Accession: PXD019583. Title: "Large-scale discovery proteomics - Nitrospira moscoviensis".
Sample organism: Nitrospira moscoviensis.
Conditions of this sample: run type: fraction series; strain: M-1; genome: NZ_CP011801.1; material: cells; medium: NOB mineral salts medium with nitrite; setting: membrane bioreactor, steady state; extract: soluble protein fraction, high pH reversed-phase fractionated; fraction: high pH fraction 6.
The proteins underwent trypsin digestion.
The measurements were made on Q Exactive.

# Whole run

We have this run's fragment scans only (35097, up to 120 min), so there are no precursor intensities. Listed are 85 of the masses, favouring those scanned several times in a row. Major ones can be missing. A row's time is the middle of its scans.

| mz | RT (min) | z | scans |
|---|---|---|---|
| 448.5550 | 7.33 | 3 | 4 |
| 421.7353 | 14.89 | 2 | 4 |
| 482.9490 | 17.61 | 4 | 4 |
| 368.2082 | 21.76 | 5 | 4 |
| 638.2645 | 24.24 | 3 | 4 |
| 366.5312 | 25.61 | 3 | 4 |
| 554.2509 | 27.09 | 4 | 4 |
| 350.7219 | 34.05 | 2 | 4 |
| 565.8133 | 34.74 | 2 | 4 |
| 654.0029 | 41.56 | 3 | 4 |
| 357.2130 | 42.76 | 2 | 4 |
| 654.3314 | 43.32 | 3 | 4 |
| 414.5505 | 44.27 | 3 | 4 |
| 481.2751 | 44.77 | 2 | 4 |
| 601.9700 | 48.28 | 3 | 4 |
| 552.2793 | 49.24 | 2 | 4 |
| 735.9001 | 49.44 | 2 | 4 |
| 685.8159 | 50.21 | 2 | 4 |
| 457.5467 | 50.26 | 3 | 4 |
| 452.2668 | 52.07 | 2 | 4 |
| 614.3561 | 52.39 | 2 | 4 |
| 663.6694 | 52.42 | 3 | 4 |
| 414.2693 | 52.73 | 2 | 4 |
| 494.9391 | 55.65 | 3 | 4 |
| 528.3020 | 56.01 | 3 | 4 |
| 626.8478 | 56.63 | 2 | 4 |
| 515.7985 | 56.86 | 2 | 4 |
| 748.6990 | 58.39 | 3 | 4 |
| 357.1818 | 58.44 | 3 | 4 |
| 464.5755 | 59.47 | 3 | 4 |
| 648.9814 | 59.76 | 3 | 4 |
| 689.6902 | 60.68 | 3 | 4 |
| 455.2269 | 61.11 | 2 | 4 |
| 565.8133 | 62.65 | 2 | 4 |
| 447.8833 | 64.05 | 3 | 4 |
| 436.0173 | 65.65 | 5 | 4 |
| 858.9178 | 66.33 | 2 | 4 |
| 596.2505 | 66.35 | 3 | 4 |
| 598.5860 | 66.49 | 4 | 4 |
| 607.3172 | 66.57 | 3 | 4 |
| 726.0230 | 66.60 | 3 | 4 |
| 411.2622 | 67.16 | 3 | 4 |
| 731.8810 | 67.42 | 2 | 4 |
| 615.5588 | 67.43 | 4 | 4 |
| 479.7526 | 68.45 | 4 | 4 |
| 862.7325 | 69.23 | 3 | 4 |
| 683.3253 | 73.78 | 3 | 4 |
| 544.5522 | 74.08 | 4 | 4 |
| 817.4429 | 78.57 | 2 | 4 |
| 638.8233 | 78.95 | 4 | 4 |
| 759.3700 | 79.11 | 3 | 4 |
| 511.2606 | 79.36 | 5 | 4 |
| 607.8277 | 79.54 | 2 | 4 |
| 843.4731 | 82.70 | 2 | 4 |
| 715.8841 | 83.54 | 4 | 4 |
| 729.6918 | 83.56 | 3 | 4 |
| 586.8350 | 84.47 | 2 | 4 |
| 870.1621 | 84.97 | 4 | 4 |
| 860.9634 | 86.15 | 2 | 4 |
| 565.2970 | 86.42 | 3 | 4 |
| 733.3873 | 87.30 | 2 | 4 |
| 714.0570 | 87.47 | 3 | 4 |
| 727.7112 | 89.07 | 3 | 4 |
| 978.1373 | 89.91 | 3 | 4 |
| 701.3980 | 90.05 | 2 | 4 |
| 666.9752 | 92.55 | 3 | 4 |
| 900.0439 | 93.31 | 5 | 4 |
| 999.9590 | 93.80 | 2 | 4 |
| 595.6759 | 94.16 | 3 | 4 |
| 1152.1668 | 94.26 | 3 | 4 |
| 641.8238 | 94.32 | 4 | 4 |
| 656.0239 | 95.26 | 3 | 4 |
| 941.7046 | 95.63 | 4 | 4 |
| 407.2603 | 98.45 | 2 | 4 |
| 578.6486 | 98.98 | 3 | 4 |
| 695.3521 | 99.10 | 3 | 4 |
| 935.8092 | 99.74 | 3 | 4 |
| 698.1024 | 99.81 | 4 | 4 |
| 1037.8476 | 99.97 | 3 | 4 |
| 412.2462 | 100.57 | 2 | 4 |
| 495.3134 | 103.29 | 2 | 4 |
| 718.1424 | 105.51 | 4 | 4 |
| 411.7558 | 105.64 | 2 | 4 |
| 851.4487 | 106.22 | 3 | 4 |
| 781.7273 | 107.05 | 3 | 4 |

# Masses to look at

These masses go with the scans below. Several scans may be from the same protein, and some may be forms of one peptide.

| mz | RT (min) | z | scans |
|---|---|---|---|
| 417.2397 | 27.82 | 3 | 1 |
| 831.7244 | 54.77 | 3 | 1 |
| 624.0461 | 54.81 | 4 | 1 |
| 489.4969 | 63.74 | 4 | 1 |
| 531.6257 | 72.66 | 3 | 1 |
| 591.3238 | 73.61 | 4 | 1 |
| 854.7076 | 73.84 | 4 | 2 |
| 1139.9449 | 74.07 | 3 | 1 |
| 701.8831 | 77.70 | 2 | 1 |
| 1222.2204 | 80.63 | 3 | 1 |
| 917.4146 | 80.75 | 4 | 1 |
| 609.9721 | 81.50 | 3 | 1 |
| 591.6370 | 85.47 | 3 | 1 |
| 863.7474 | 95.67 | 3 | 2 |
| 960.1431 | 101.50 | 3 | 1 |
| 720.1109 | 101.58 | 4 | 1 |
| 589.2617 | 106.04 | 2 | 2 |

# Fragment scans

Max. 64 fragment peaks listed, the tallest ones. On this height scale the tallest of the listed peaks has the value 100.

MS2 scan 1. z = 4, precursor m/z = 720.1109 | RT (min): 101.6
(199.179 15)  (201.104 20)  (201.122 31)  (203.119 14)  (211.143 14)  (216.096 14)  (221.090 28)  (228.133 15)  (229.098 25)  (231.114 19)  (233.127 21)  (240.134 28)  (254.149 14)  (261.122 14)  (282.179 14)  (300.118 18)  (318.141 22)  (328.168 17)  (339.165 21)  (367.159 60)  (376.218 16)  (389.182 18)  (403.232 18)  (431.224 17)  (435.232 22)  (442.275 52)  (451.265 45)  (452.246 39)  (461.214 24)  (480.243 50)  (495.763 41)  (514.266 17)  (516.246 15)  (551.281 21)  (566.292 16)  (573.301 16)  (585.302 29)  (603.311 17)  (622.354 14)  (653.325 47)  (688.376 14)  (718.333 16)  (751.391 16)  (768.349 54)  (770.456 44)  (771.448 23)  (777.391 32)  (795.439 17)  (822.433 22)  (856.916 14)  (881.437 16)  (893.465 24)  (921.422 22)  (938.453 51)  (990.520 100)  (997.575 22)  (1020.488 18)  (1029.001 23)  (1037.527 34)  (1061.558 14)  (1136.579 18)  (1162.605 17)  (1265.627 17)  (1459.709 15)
Proposed peptide: GYIGTVMVPMVQAAGHEVVGLDSDLYR
Est. probability: 90%
Matched peaks:
| m/z | ion |
|---|---|
| 768.349 | y6 |
| 938.453 | y8 |
| 653.325 | y5 |
| 451.265 | y3 |
| 1037.527 | y9 |
| 221.090 | b2 |
| 461.214 | y8-NH3 2+ |
| 1029.001 | y19 2+ |
| 921.422 | y8-NH3 |
| 1020.488 | y9-NH3 |
| 389.182 | int(GTVM) |
| 1136.579 | y10 |
| 328.168 | int(MVP) |
| 1265.627 | y11 |
| 881.437 | y7 |
| 573.301 | b6-H2O |
| 566.292 | y4 |
| 1459.709 | y13 |
| 856.916 | y16-NH3 2+ |

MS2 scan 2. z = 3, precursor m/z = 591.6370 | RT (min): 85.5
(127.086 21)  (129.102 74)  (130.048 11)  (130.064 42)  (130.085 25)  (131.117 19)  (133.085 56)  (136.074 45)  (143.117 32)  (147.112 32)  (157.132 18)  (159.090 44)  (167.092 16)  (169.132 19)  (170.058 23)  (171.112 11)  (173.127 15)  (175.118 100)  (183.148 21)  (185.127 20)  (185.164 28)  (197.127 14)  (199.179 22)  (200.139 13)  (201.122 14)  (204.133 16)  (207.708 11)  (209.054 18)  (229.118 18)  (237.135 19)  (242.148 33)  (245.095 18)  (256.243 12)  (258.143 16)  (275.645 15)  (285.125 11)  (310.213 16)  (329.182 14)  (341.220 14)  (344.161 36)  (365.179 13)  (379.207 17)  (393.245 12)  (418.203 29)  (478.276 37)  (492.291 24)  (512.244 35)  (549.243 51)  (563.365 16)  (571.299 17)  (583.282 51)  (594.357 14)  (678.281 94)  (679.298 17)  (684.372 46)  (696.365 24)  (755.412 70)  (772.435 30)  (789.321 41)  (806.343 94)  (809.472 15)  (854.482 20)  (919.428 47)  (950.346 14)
Proposed peptide: M(ox)PVLGGLAVLQEMNER
Est. probability: 99%
Matched peaks:
| m/z | ion |
|---|---|
| 175.118 | y1 |
| 678.281 | y5 |
| 806.343 | y6 |
| 755.412 | b8 |
| 549.243 | y4 |
| 919.428 | y7 |
| 684.372 | b7 |
| 789.321 | y6-NH3 |
| 344.161 | b3 |
| 242.148 | int(GLA) |
| 418.203 | y3 |
| 854.482 | b9 |
| 245.095 | b2 |
| 310.213 | int(PVL) |
| 341.220 | int(VLQ) |

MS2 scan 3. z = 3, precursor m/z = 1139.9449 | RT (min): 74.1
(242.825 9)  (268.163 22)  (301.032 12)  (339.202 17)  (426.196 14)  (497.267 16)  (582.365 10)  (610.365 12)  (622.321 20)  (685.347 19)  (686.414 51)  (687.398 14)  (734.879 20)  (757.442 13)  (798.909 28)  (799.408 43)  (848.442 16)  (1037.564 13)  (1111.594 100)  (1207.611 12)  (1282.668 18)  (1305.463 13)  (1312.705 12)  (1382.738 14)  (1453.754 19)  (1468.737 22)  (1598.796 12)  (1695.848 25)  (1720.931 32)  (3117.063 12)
Proposed peptide: KVEITSQNHNFAVQVPAVATGIPEQAPVIETK at M+2
Est. probability: 90%
Matched peaks:
| m/z | ion |
|---|---|
| 1111.594 | y10 |
| 686.414 | y6 |
| 799.408 | b14 2+ M+1 |
| 1720.931 | y17 |
| 798.909 | b14 2+ |
| 1695.848 | b15 |
| 268.163 | int(VPA) |
| 1468.737 | b13 |
| 734.879 | b13 2+ |
| 622.321 | int(PEQAPV) |
| 685.347 | b12 2+ |
| 339.202 | b3-H2O |
| 848.442 | b15 2+ |
| 497.267 | int(PAVATG) |
| 1382.738 | y13 |
| 426.196 | int(PEQA) |
| 757.442 | y7 |

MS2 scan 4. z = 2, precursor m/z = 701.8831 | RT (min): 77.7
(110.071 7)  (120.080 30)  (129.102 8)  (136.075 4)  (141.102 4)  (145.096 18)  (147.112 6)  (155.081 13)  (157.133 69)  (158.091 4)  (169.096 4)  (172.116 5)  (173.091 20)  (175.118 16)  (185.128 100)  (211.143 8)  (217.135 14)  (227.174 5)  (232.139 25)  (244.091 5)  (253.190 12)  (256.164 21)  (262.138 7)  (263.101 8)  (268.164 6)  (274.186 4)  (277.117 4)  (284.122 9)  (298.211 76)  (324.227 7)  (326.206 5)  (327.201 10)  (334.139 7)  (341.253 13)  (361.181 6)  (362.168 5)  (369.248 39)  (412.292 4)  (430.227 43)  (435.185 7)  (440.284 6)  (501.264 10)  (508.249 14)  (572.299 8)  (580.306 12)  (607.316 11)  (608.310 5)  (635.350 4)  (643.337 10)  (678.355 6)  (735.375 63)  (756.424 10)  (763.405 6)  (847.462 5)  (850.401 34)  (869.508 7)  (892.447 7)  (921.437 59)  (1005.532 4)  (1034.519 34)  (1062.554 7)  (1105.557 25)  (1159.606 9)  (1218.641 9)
Proposed peptide: AILALADGAVFEGR
Est. probability: 99%
Matched peaks:
| m/z | ion |
|---|---|
| 185.128 | b2 |
| 298.211 | b3 |
| 157.133 | a2 |
| 735.375 | y7 |
| 921.437 | y9 |
| 369.248 | b4 |
| 850.401 | y8 |
| 1034.519 | y10 |
| 120.080 | F immonium |
| 1105.557 | y11 |
| 232.139 | y2 |
| 256.164 | int(ALA) |
| 175.118 | y1 |
| 508.249 | y4 |
| 341.253 | a4 |
| 607.316 | y5 |
| 1218.641 | y12 |
| 334.139 | int(FEG) |
| 678.355 | y6 |
| 361.181 | y3 |
| 227.174 | int(IL) |
| 244.091 | int(ADG) |
| 158.091 | y1-NH3 |
| 277.117 | int(FE) |
Further peaks fit a co-eluting peptide: TAFDVILAAAPADK/2 at m/z 701.88, with y1 147.112, b2 173.091, y2 262.138, y4 430.227, b4 435.185, y5 501.264, y6 572.299, y7 643.337, y8 756.424, y9 869.508

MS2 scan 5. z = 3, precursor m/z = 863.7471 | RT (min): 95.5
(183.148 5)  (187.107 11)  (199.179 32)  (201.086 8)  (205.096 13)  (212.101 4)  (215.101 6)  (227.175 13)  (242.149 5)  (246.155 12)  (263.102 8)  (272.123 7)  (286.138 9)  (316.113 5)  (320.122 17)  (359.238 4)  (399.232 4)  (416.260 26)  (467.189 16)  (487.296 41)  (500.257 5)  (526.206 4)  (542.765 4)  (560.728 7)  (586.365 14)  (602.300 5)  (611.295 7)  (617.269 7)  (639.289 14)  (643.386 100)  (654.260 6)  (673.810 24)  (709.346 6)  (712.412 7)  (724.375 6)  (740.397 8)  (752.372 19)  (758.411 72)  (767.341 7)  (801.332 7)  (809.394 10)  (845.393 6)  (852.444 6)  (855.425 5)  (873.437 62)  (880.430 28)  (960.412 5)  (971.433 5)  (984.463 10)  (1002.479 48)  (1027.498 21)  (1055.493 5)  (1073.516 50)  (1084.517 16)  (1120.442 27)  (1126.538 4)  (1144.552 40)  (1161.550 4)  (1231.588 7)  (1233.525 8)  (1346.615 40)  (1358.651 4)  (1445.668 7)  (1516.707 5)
Proposed peptide: LLC(cam)DHLGAFGFDVAAEDN(deam)GVAGLAR
Est. probability: 99%
Matched peaks:
| m/z | ion |
|---|---|
| 643.386 | y7 |
| 758.411 | y8 |
| 873.437 | y9 |
| 1073.516 | y11 |
| 1002.479 | y10 |
| 487.296 | y5 |
| 1346.615 | b12 |
| 1144.552 | y12 |
| 199.179 | a2 |
| 880.430 | b8 |
| 416.260 | y4 |
| 673.810 | b12 2+ |
| 1027.498 | b9 |
| 752.372 | b6 |
| 320.122 | int(GFD) |
| 467.189 | int(FGFD) |
| 1084.517 | b10 |
| 639.289 | b5 |
| 586.365 | y6 |
| 227.175 | b2 |
| 205.096 | int(FG) |
| 246.155 | y2 |
| 187.107 | int(DV-CO) |
| 809.394 | b7 |
| 984.463 | y10-H2O |
| 286.138 | int(DVA) |
| 201.086 | int(AE) |
| 263.102 | int(FD) |
| 1231.588 | b11 |
| 272.123 | int(AAE) |
| 611.295 | a5 |
| 215.101 | int(DV) |
| 724.375 | a6 |
| 1516.707 | b14 |
| 242.149 | int(LGA) |
| 316.113 | int(AED) |
| 1358.651 | y14 |
| 542.765 | b10 2+ |
| 359.238 | y3 |
| 526.206 | int(LC(cam)DH) |
| 1126.538 | y12-H2O |
| 399.232 | y4-NH3 |

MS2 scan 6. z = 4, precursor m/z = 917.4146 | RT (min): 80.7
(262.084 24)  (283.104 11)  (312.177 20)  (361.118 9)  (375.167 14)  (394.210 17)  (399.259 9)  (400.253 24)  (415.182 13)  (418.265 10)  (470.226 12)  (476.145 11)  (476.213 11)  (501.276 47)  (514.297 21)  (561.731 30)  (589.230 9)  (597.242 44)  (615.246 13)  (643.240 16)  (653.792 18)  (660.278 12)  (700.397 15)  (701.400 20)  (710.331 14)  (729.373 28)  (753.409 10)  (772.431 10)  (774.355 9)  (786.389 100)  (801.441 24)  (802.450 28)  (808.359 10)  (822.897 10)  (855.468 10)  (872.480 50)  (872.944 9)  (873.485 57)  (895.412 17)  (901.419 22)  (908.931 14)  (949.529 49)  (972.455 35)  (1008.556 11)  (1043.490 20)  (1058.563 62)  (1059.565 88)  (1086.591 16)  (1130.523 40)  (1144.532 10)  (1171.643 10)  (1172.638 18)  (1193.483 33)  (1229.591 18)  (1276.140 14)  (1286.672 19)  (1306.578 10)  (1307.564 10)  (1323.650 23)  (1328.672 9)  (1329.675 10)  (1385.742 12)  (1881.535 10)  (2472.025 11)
Proposed peptide: FVFASSC(cam)SN(deam)YGAAGNQMQTEEGELHPVTAYAISK at M+1
Est. probability: 25%
Other candidates: FVFASSC(cam)SNYGAAGN(deam)QMQTEEGELHPVTAYAISK at M+1 (prob. 20%); FVFASSC(cam)SNYGAAGNQMQ(deam)TEEGELHPVTAYAISK at M+1 (prob. 5%); FVFASSC(cam)SNYGAAGNQ(deam)MQTEEGELHPVTAYAISK at M+1 (prob. 5%)
Matched peaks for the leading candidate:
| m/z | ion |
|---|---|
| 949.529 | y9 |
| 400.253 | y4-H2O |
| 394.210 | b3 |
| 1086.591 | y10 |
| 1385.742 | y13 |
| 418.265 | y4 |
| 753.409 | y7 |
| 872.944 | y16 2+ |

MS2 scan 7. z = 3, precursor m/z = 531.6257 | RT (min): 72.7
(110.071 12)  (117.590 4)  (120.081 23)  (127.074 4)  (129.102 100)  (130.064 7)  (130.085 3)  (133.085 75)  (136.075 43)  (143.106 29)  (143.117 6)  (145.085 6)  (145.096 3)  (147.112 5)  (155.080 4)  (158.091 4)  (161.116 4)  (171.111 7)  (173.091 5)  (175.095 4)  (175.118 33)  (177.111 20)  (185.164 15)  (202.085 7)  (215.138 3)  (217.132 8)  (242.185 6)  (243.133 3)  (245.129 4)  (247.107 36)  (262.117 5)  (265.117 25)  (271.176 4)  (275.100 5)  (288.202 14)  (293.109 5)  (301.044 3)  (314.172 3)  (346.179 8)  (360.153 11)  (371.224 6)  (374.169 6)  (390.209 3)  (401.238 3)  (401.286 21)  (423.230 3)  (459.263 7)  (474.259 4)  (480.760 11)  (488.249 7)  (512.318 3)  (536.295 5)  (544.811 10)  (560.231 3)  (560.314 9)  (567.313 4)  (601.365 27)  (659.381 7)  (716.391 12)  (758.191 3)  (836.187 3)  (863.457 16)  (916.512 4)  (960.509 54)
Proposed peptide: EYVIKPFDAELLR
Est. probability: 99%
Matched peaks:
| m/z | ion |
|---|---|
| 960.509 | y8 |
| 136.075 | Y immonium |
| 175.118 | y1 |
| 601.365 | y5 |
| 265.117 | a2 |
| 120.081 | F immonium |
| 401.286 | y3 |
| 863.457 | y7 |
| 288.202 | y2 |
| 716.391 | y6 |
| 360.153 | int(PFD) |
| 480.760 | y8 2+ |
| 544.811 | y9 2+ |
| 217.132 | int(PF-CO) |
| 488.249 | int(KPFD) |
| 374.169 | b3-H2O |
| 242.185 | int(IK) |
| 293.109 | b2 |
| 275.100 | b2-H2O |
| 536.295 | y9-NH3 2+ |
| 271.176 | y2-NH3 |
| 245.129 | int(PF) |
| 158.091 | y1-NH3 |
| 560.231 | int(PFDAE) |
| 512.318 | y4-H2O |
| 314.172 | int(AEL) |
| 215.138 | int(EL-CO) |
| 243.133 | int(EL) |
| 423.230 | y7-H2O 2+ |

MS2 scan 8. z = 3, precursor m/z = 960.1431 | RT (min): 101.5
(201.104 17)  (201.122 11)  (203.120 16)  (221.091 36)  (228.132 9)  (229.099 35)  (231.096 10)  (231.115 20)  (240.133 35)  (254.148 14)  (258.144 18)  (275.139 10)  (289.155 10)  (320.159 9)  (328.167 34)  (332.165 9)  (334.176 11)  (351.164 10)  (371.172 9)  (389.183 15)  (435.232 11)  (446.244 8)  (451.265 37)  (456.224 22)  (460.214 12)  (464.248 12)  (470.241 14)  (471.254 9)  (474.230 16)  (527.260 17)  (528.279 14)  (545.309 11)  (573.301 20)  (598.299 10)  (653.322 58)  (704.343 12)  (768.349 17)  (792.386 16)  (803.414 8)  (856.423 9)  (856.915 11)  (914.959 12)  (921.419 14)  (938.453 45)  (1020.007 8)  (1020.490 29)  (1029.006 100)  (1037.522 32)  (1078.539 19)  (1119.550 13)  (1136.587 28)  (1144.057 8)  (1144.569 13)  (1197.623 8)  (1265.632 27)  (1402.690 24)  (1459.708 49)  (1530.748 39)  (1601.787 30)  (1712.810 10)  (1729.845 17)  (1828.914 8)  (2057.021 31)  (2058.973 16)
Proposed peptide: GYIGTVMVPMVQAAGHEVVGLDSDLYR at M+1
Est. probability: 99%
Matched peaks:
| m/z | ion |
|---|---|
| 1029.006 | y19 2+ |
| 653.322 | y5 |
| 1459.708 | y13 |
| 938.453 | y8 |
| 1530.748 | y14 |
| 451.265 | y3 |
| 221.091 | b2 |
| 240.133 | int(GTV-H2O) |
| 229.099 | int(PM) |
| 328.167 | int(MVP) |
| 1037.522 | y9 |
| 2057.021 | y19 |
| 1601.787 | y15 |
| 1020.490 | y9-NH3 |
| 1136.587 | y10 |
| 1265.632 | y11 |
| 1402.690 | y12 |
| 456.224 | int(PMVQ) |
| 573.301 | b6-H2O |
| 231.115 | int(VM) |
| 1078.539 | y20 2+ |
| 258.144 | int(GTV) |
| 1729.845 | y16 |
| 527.260 | int(PMVQA) |
| 201.104 | int(PM-CO) |
| 768.349 | y6 |
| 203.120 | int(VM-CO) |
| 792.386 | y15-H2O 2+ |
| 474.230 | b5-H2O |
| 389.183 | int(GTVM) |
| 921.419 | y8-NH3 |
| 1144.569 | y21 2+ M+1 |
| 704.343 | b7-H2O |
| 914.959 | y17 2+ |
| 201.122 | int(TV) |
| 856.915 | y16-NH3 2+ |
| 334.176 | b3 |
| 275.139 | y4-NH3 2+ |
| 598.299 | int(PMVQAA) |
| 1712.810 | y16-NH3 |
| 228.132 | int(VQ) |
| 856.423 | y16-H2O 2+ |
| 332.165 | int(TVM) |
| 803.414 | b8-H2O |
| 1144.057 | y21 2+ |
| 1828.914 | y17 |
| 1020.007 | y19-H2O 2+ |

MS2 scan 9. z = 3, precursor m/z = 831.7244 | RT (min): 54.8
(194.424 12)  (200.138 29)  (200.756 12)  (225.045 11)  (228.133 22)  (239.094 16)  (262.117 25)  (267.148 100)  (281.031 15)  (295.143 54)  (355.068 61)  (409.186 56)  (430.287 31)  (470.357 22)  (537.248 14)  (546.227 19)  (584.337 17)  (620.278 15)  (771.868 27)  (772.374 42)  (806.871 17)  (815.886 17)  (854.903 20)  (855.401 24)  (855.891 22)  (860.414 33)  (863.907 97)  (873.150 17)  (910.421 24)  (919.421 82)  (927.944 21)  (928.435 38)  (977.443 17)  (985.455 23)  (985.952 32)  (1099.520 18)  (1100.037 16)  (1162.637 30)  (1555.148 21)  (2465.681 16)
Proposed peptide: FFNLDQPSPMNKPDEEGDRVR at M+2
Est. probability: 85%
Other candidates: FFNLDQ(deam)PSPMNKPDEEGDRVR at M+1 (prob. 5%)
Either deamidation, or the instrument picked a heavier isotope.
Matched peaks for the leading candidate:
| m/z | ion |
|---|---|
| 267.148 | a2 |
| 863.907 | y15 2+ |
| 919.421 | y16-NH3 2+ |
| 409.186 | b3 |
| 295.143 | b2 |
| 772.374 | y13 2+ M+1 |
| 860.414 | y7 |
| 985.952 | y17 2+ M+1 |
| 430.287 | y3 |
| 200.138 | int(NL-CO) |
| 771.868 | y13 2+ |
| 262.117 | int(FN) |
| 855.401 | y15-NH3 2+ |
| 985.455 | y17 2+ |
| 228.133 | int(NL) |
| 927.944 | y16 2+ |
| 854.903 | y15-H2O 2+ |
| 806.871 | y14-NH3 2+ |
| 620.278 | b5-NH3 |

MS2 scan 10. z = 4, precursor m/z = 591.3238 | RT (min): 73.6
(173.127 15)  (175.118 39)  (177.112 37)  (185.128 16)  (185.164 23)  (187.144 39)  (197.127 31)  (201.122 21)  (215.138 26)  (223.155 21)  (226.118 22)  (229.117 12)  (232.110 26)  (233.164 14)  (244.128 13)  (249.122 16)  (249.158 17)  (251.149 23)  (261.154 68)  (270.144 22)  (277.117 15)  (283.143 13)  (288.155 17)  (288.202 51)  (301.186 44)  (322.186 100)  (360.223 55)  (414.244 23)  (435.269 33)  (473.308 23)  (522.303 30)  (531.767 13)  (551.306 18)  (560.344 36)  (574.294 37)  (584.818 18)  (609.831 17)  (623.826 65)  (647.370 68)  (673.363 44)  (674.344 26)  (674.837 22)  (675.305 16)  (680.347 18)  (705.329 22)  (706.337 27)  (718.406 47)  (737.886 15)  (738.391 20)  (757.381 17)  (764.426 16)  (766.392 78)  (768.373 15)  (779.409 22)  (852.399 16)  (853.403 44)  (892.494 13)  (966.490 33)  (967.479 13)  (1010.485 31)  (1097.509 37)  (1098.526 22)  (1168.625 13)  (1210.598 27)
Proposed peptide: LAHLSPQDREVVEGLASSIVNK
Est. probability: 99%
Matched peaks:
| m/z | ion |
|---|---|
| 322.186 | b3 |
| 766.392 | b14 2+ |
| 647.370 | y6 |
| 261.154 | y2 |
| 623.826 | b11 2+ |
| 360.223 | y3 |
| 718.406 | y7 |
| 673.363 | b12 2+ |
| 574.294 | b10 2+ |
| 435.269 | b4 |
| 522.303 | b5 |
| 251.149 | int(HL) |
| 473.308 | y4 |
| 226.118 | int(PQ) |
| 270.144 | int(SSI-H2O) |
| 223.155 | int(HL-CO) |
| 201.122 | int(LS) |
| 738.391 | b13 2+ M+1 |
| 288.155 | int(SSI) |
| 185.128 | b2 |
| 173.127 | int(LS-CO) |
| 737.886 | b13 2+ |
| 244.128 | y2-NH3 |
| 229.117 | int(EV) |

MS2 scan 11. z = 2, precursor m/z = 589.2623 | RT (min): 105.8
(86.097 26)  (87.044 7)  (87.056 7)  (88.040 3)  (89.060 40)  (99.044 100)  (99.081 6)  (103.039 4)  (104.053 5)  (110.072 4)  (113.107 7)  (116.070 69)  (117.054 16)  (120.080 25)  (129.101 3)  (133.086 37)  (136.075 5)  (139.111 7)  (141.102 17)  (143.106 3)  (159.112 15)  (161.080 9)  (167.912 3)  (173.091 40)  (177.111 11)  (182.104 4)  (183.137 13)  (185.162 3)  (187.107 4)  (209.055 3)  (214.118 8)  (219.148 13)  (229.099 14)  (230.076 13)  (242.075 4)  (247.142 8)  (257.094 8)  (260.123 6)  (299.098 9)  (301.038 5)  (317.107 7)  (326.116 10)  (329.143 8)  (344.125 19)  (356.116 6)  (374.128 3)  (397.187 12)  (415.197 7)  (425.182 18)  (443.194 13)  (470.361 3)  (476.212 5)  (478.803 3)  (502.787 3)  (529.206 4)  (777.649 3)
Proposed peptide: C(pyrocam)LSVFVNDSGP
Est. probability: 75%
Matched peaks:
| m/z | ion |
|---|---|
| 116.070 | y1 |
| 173.091 | y2 |
| 86.097 | L/I immonium |
| 120.080 | F immonium |
| 344.125 | b3 |
| 425.182 | b4-H2O |
| 229.099 | a2 |
| 443.194 | b4 |
| 326.116 | b3-H2O |
| 299.098 | int(NDS-H2O) |
| 257.094 | b2 |
| 329.143 | int(VND) |
| 415.197 | a4 |
| 87.056 | N immonium |
| 317.107 | int(NDS) |
| 260.123 | y3 |
| 476.212 | int(FVND) |
| 374.128 | int(NDSG) |
| 88.040 | D immonium |

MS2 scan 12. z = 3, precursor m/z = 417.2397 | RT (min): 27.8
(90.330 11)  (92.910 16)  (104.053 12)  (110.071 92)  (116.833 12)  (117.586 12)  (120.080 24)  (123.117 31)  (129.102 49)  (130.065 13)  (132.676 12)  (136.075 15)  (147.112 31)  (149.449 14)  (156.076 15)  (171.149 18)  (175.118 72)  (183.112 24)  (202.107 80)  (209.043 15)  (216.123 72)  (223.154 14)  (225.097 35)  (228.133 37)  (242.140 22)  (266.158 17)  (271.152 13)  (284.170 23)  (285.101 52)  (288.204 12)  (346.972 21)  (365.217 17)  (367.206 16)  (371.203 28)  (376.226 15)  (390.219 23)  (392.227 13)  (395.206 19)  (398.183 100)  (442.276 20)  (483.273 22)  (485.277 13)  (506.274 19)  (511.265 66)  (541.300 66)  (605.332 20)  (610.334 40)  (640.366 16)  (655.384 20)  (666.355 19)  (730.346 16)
Proposed peptide: M(ox)HLIVVGLSHK
Est. probability: 99%
Matched peaks:
| m/z | ion |
|---|---|
| 398.183 | b3 |
| 110.071 | H immonium |
| 511.265 | b4 |
| 541.300 | y5 |
| 285.101 | b2 |
| 129.102 | y1-H2O |
| 610.334 | b5 |
| 147.112 | y1 |
| 371.203 | y3 |
| 284.170 | y2 |
| 483.273 | a4 |
| 266.158 | y2-H2O |
| 640.366 | y6 |
| 271.152 | y5 2+ |
| 104.053 | M immonium |

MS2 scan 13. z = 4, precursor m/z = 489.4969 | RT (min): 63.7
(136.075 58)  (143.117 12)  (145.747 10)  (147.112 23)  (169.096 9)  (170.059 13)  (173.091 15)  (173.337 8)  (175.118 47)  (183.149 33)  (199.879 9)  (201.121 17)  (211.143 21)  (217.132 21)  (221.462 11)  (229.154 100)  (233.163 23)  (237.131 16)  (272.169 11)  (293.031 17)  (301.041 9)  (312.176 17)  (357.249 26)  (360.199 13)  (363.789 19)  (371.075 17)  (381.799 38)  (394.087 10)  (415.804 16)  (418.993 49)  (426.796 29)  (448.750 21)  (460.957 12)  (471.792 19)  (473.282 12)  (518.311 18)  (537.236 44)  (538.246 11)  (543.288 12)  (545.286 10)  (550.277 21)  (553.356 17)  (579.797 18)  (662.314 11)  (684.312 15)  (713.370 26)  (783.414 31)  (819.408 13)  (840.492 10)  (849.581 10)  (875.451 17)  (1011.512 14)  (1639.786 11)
Proposed peptide: HVDNAFLFDIDDLKHR
Est. probability: 99%
Matched peaks:
| m/z | ion |
|---|---|
| 175.118 | y1 |
| 537.236 | b5 |
| 783.414 | y6 |
| 448.750 | y7 2+ |
| 579.797 | y9 2+ |
| 553.356 | y4 |
| 312.176 | y2 |
| 237.131 | b2 |
| 684.312 | b6 |
| 1011.512 | y8 |

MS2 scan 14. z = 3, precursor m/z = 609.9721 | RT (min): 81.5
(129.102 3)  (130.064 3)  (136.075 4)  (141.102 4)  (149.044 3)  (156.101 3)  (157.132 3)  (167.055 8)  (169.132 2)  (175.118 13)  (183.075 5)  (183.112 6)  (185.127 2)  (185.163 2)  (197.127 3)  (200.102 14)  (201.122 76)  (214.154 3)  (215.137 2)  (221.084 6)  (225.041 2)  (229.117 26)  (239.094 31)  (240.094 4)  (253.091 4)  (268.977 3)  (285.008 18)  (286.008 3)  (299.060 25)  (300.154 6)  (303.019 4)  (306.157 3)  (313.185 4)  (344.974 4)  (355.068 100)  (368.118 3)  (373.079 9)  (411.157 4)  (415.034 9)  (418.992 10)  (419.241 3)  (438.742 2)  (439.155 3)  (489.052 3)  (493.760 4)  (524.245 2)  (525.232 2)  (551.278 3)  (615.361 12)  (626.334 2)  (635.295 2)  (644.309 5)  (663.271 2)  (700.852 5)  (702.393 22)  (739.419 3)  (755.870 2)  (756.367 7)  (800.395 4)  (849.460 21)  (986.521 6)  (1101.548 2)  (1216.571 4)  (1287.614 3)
Proposed peptide: DLAQLADDHFSPVIMR
Est. probability: 99%
Matched peaks:
| m/z | ion |
|---|---|
| 201.122 | a2 |
| 229.117 | b2 |
| 702.393 | y6 |
| 849.460 | y7 |
| 200.102 | int(AQ) |
| 175.118 | y1 |
| 615.361 | y5 |
| 756.367 | y13-NH3 2+ |
| 300.154 | b3 |
| 986.521 | y8 |
| 644.309 | y11 2+ |
| 700.852 | y12 2+ |
| 253.091 | int(DH) |
| 313.185 | int(LAQ) |
| 493.760 | y8 2+ |
| 800.395 | y14 2+ |
| 1216.571 | y10 |
| 197.127 | int(PV) |
| 306.157 | y2 |
| 419.241 | y3 |
| 1287.614 | y11 |
| 439.155 | int(ADDH) |
| 551.278 | y9 2+ |
| 368.118 | int(DDH) |
| 157.132 | int(LA-CO) |
| 1101.548 | y9 |
| 635.295 | y11-H2O 2+ |
| 755.870 | y13-H2O 2+ |
| 169.132 | int(PV-CO) |
| 185.127 | int(LA) |

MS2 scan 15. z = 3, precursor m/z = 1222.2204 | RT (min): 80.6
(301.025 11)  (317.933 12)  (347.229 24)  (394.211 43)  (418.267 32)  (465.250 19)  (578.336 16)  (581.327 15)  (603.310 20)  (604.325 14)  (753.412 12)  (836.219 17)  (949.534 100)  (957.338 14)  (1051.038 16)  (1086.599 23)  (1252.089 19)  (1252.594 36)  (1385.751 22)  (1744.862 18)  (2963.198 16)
Proposed peptide: FVFASSC(cam)SNYGAAGNQMQTEEGELHPVTAYAISK
Est. probability: 90%
Matched peaks:
| m/z | ion |
|---|---|
| 949.534 | y9 |
| 394.211 | b3 |
| 418.267 | y4 |
| 347.229 | y3 |
| 1086.599 | y10 |
| 1385.751 | y13 |
| 603.310 | int(PVTAYA) |
| 465.250 | b4 |
| 1744.862 | y16 |
| 581.327 | y5 |
| 753.412 | y7 |

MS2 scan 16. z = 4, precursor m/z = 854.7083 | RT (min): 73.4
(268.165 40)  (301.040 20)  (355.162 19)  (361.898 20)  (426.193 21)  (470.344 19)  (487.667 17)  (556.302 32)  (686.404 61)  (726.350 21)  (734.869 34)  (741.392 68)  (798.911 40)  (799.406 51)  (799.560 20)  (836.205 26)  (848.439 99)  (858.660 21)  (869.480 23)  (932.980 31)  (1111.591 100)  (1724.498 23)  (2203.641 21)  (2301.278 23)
Proposed peptide: KVEITSQNHNFAVQVPAVATGIPEQAPVIETK
Est. probability: 60%
Matched peaks:
| m/z | ion |
|---|---|
| 1111.591 | y10 |
| 848.439 | b15 2+ |
| 686.404 | y6 |
| 799.406 | b14 2+ M+1 |
| 268.165 | int(VPA) |
| 798.911 | b14 2+ |
| 734.869 | b13 2+ |
| 556.302 | y10 2+ |
| 426.193 | int(PEQA) |
| 355.162 | int(PEQ) |

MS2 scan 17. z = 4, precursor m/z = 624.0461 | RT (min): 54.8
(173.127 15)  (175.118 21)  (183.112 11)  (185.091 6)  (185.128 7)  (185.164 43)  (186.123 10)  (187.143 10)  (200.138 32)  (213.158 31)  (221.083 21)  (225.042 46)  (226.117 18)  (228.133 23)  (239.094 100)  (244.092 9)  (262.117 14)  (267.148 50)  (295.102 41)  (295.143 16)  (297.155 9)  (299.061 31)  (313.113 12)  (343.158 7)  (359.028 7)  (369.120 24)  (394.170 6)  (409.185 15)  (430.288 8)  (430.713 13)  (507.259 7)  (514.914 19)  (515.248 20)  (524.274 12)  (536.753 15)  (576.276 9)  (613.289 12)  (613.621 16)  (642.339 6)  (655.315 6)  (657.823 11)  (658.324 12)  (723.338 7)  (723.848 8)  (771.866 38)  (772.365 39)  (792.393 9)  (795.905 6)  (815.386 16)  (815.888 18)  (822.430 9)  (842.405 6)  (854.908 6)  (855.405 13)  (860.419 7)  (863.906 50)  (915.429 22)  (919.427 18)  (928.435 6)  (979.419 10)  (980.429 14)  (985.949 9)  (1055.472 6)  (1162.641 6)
Proposed peptide: FFNLDQPSPMNKPDEEGDRVR at M+2
Est. probability: 95%
Matched peaks:
| m/z | ion |
|---|---|
| 267.148 | a2 |
| 863.906 | y15 2+ |
| 772.365 | y13 2+ M+1 |
| 771.866 | y13 2+ |
| 175.118 | y1 |
| 515.248 | y13 3+ M+1 |
| 514.914 | y13 3+ |
| 815.888 | y14 2+ M+1 |
| 919.427 | y16-NH3 2+ |
| 815.386 | y14 2+ |
| 295.143 | b2 |
| 536.753 | y9 2+ |
| 409.185 | b3 |
| 855.405 | y15-NH3 2+ |
| 430.713 | y7 2+ |
| 658.324 | y11 2+ M+1 |
| 657.823 | y11 2+ |
| 576.276 | y15 3+ |
| 430.288 | y3 |
| 860.419 | y7 |
| 343.158 | int(NLD) |
| 723.338 | y12 2+ |
| 1055.472 | y9-NH3 |
| 842.405 | y7-H2O |
| 854.908 | y15-H2O 2+ |

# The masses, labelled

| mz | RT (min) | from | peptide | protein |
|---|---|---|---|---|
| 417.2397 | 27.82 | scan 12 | M(ox)HLIVVGLSHK | hemA |
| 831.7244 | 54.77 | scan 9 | FFNLDQPSPMNKPDEEGDRVR at M+2 | hemA |
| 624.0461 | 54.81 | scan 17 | FFNLDQPSPMNKPDEEGDRVR at M+2 | hemA |
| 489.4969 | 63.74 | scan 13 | HVDNAFLFDIDDLKHR | hemA |
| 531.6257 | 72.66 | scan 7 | EYVIKPFDAELLR | Response regulatory domain-containing protein (A0A0K2GHK2) |
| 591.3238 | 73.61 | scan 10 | LAHLSPQDREVVEGLASSIVNK | hemA |
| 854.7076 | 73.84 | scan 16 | KVEITSQNHNFAVQVPAVATGIPEQAPVIETK (uncertain) | carA, if the peptide is right |
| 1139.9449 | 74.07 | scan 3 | KVEITSQNHNFAVQVPAVATGIPEQAPVIETK at M+2 | carA |
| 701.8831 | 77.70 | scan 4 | AILALADGAVFEGR | carA |
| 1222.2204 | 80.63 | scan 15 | FVFASSC(cam)SNYGAAGNQMQTEEGELHPVTAYAISK | NAD-dependent epimerase/dehydratase (A0A0K2GFS2) |
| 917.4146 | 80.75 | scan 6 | FVFASSC(cam)SN(deam)YGAAGNQMQTEEGELHPVTAYAISK at M+1 (only a guess) | NAD-dependent epimerase/dehydratase (A0A0K2GFS2), if the peptide is right |
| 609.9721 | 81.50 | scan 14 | DLAQLADDHFSPVIMR | NAD-dependent epimerase/dehydratase (A0A0K2GFS2) |
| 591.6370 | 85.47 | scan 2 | M(ox)PVLGGLAVLQEMNER | Response regulatory domain-containing protein (A0A0K2GHK2) |
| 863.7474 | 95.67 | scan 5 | LLC(cam)DHLGAFGFDVAAEDN(deam)GVAGLAR | Response regulatory domain-containing protein (A0A0K2GHK2) |
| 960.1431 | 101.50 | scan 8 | GYIGTVMVPMVQAAGHEVVGLDSDLYR at M+1 | NAD-dependent epimerase/dehydratase (A0A0K2GFS2) |
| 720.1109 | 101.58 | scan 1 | GYIGTVMVPMVQAAGHEVVGLDSDLYR | NAD-dependent epimerase/dehydratase (A0A0K2GFS2) |
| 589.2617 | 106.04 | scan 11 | C(pyrocam)LSVFVNDSGP (uncertain) | Response regulatory domain-containing protein (A0A0K2GHK2), if the peptide is right |

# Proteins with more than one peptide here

- Scans 1, 8, 14 and 15: 3 peptides of NAD-dependent epimerase/dehydratase (NITMOv2_3409, A0A0K2GFS2). These scans cover residues 10-36, 110-143 and 149-164 of its 342 residues. Scan 6 may belong here too.
- Scans 2, 5 and 7: 3 peptides of Response regulatory domain-containing protein (NITMOv2_4041, A0A0K2GHK2). These scans cover residues 72-96, 115-130 and 158-170 of its 183 residues. Scan 11 may belong here too.
- Scans 3 and 4: 2 peptides of Carbamoyl phosphate synthase small chain (carA, A0A0K2GGG2). These scans cover residues 4-17 and 303-334 of its 392 residues. Scan 16 may belong here too.
- Scans 9, 10, 12, 13 and 17: 4 peptides of Glutamyl-tRNA reductase (hemA, A0A0K2GC53). These scans cover residues 1-11, 292-307, 368-389 and 417-437 of its 460 residues.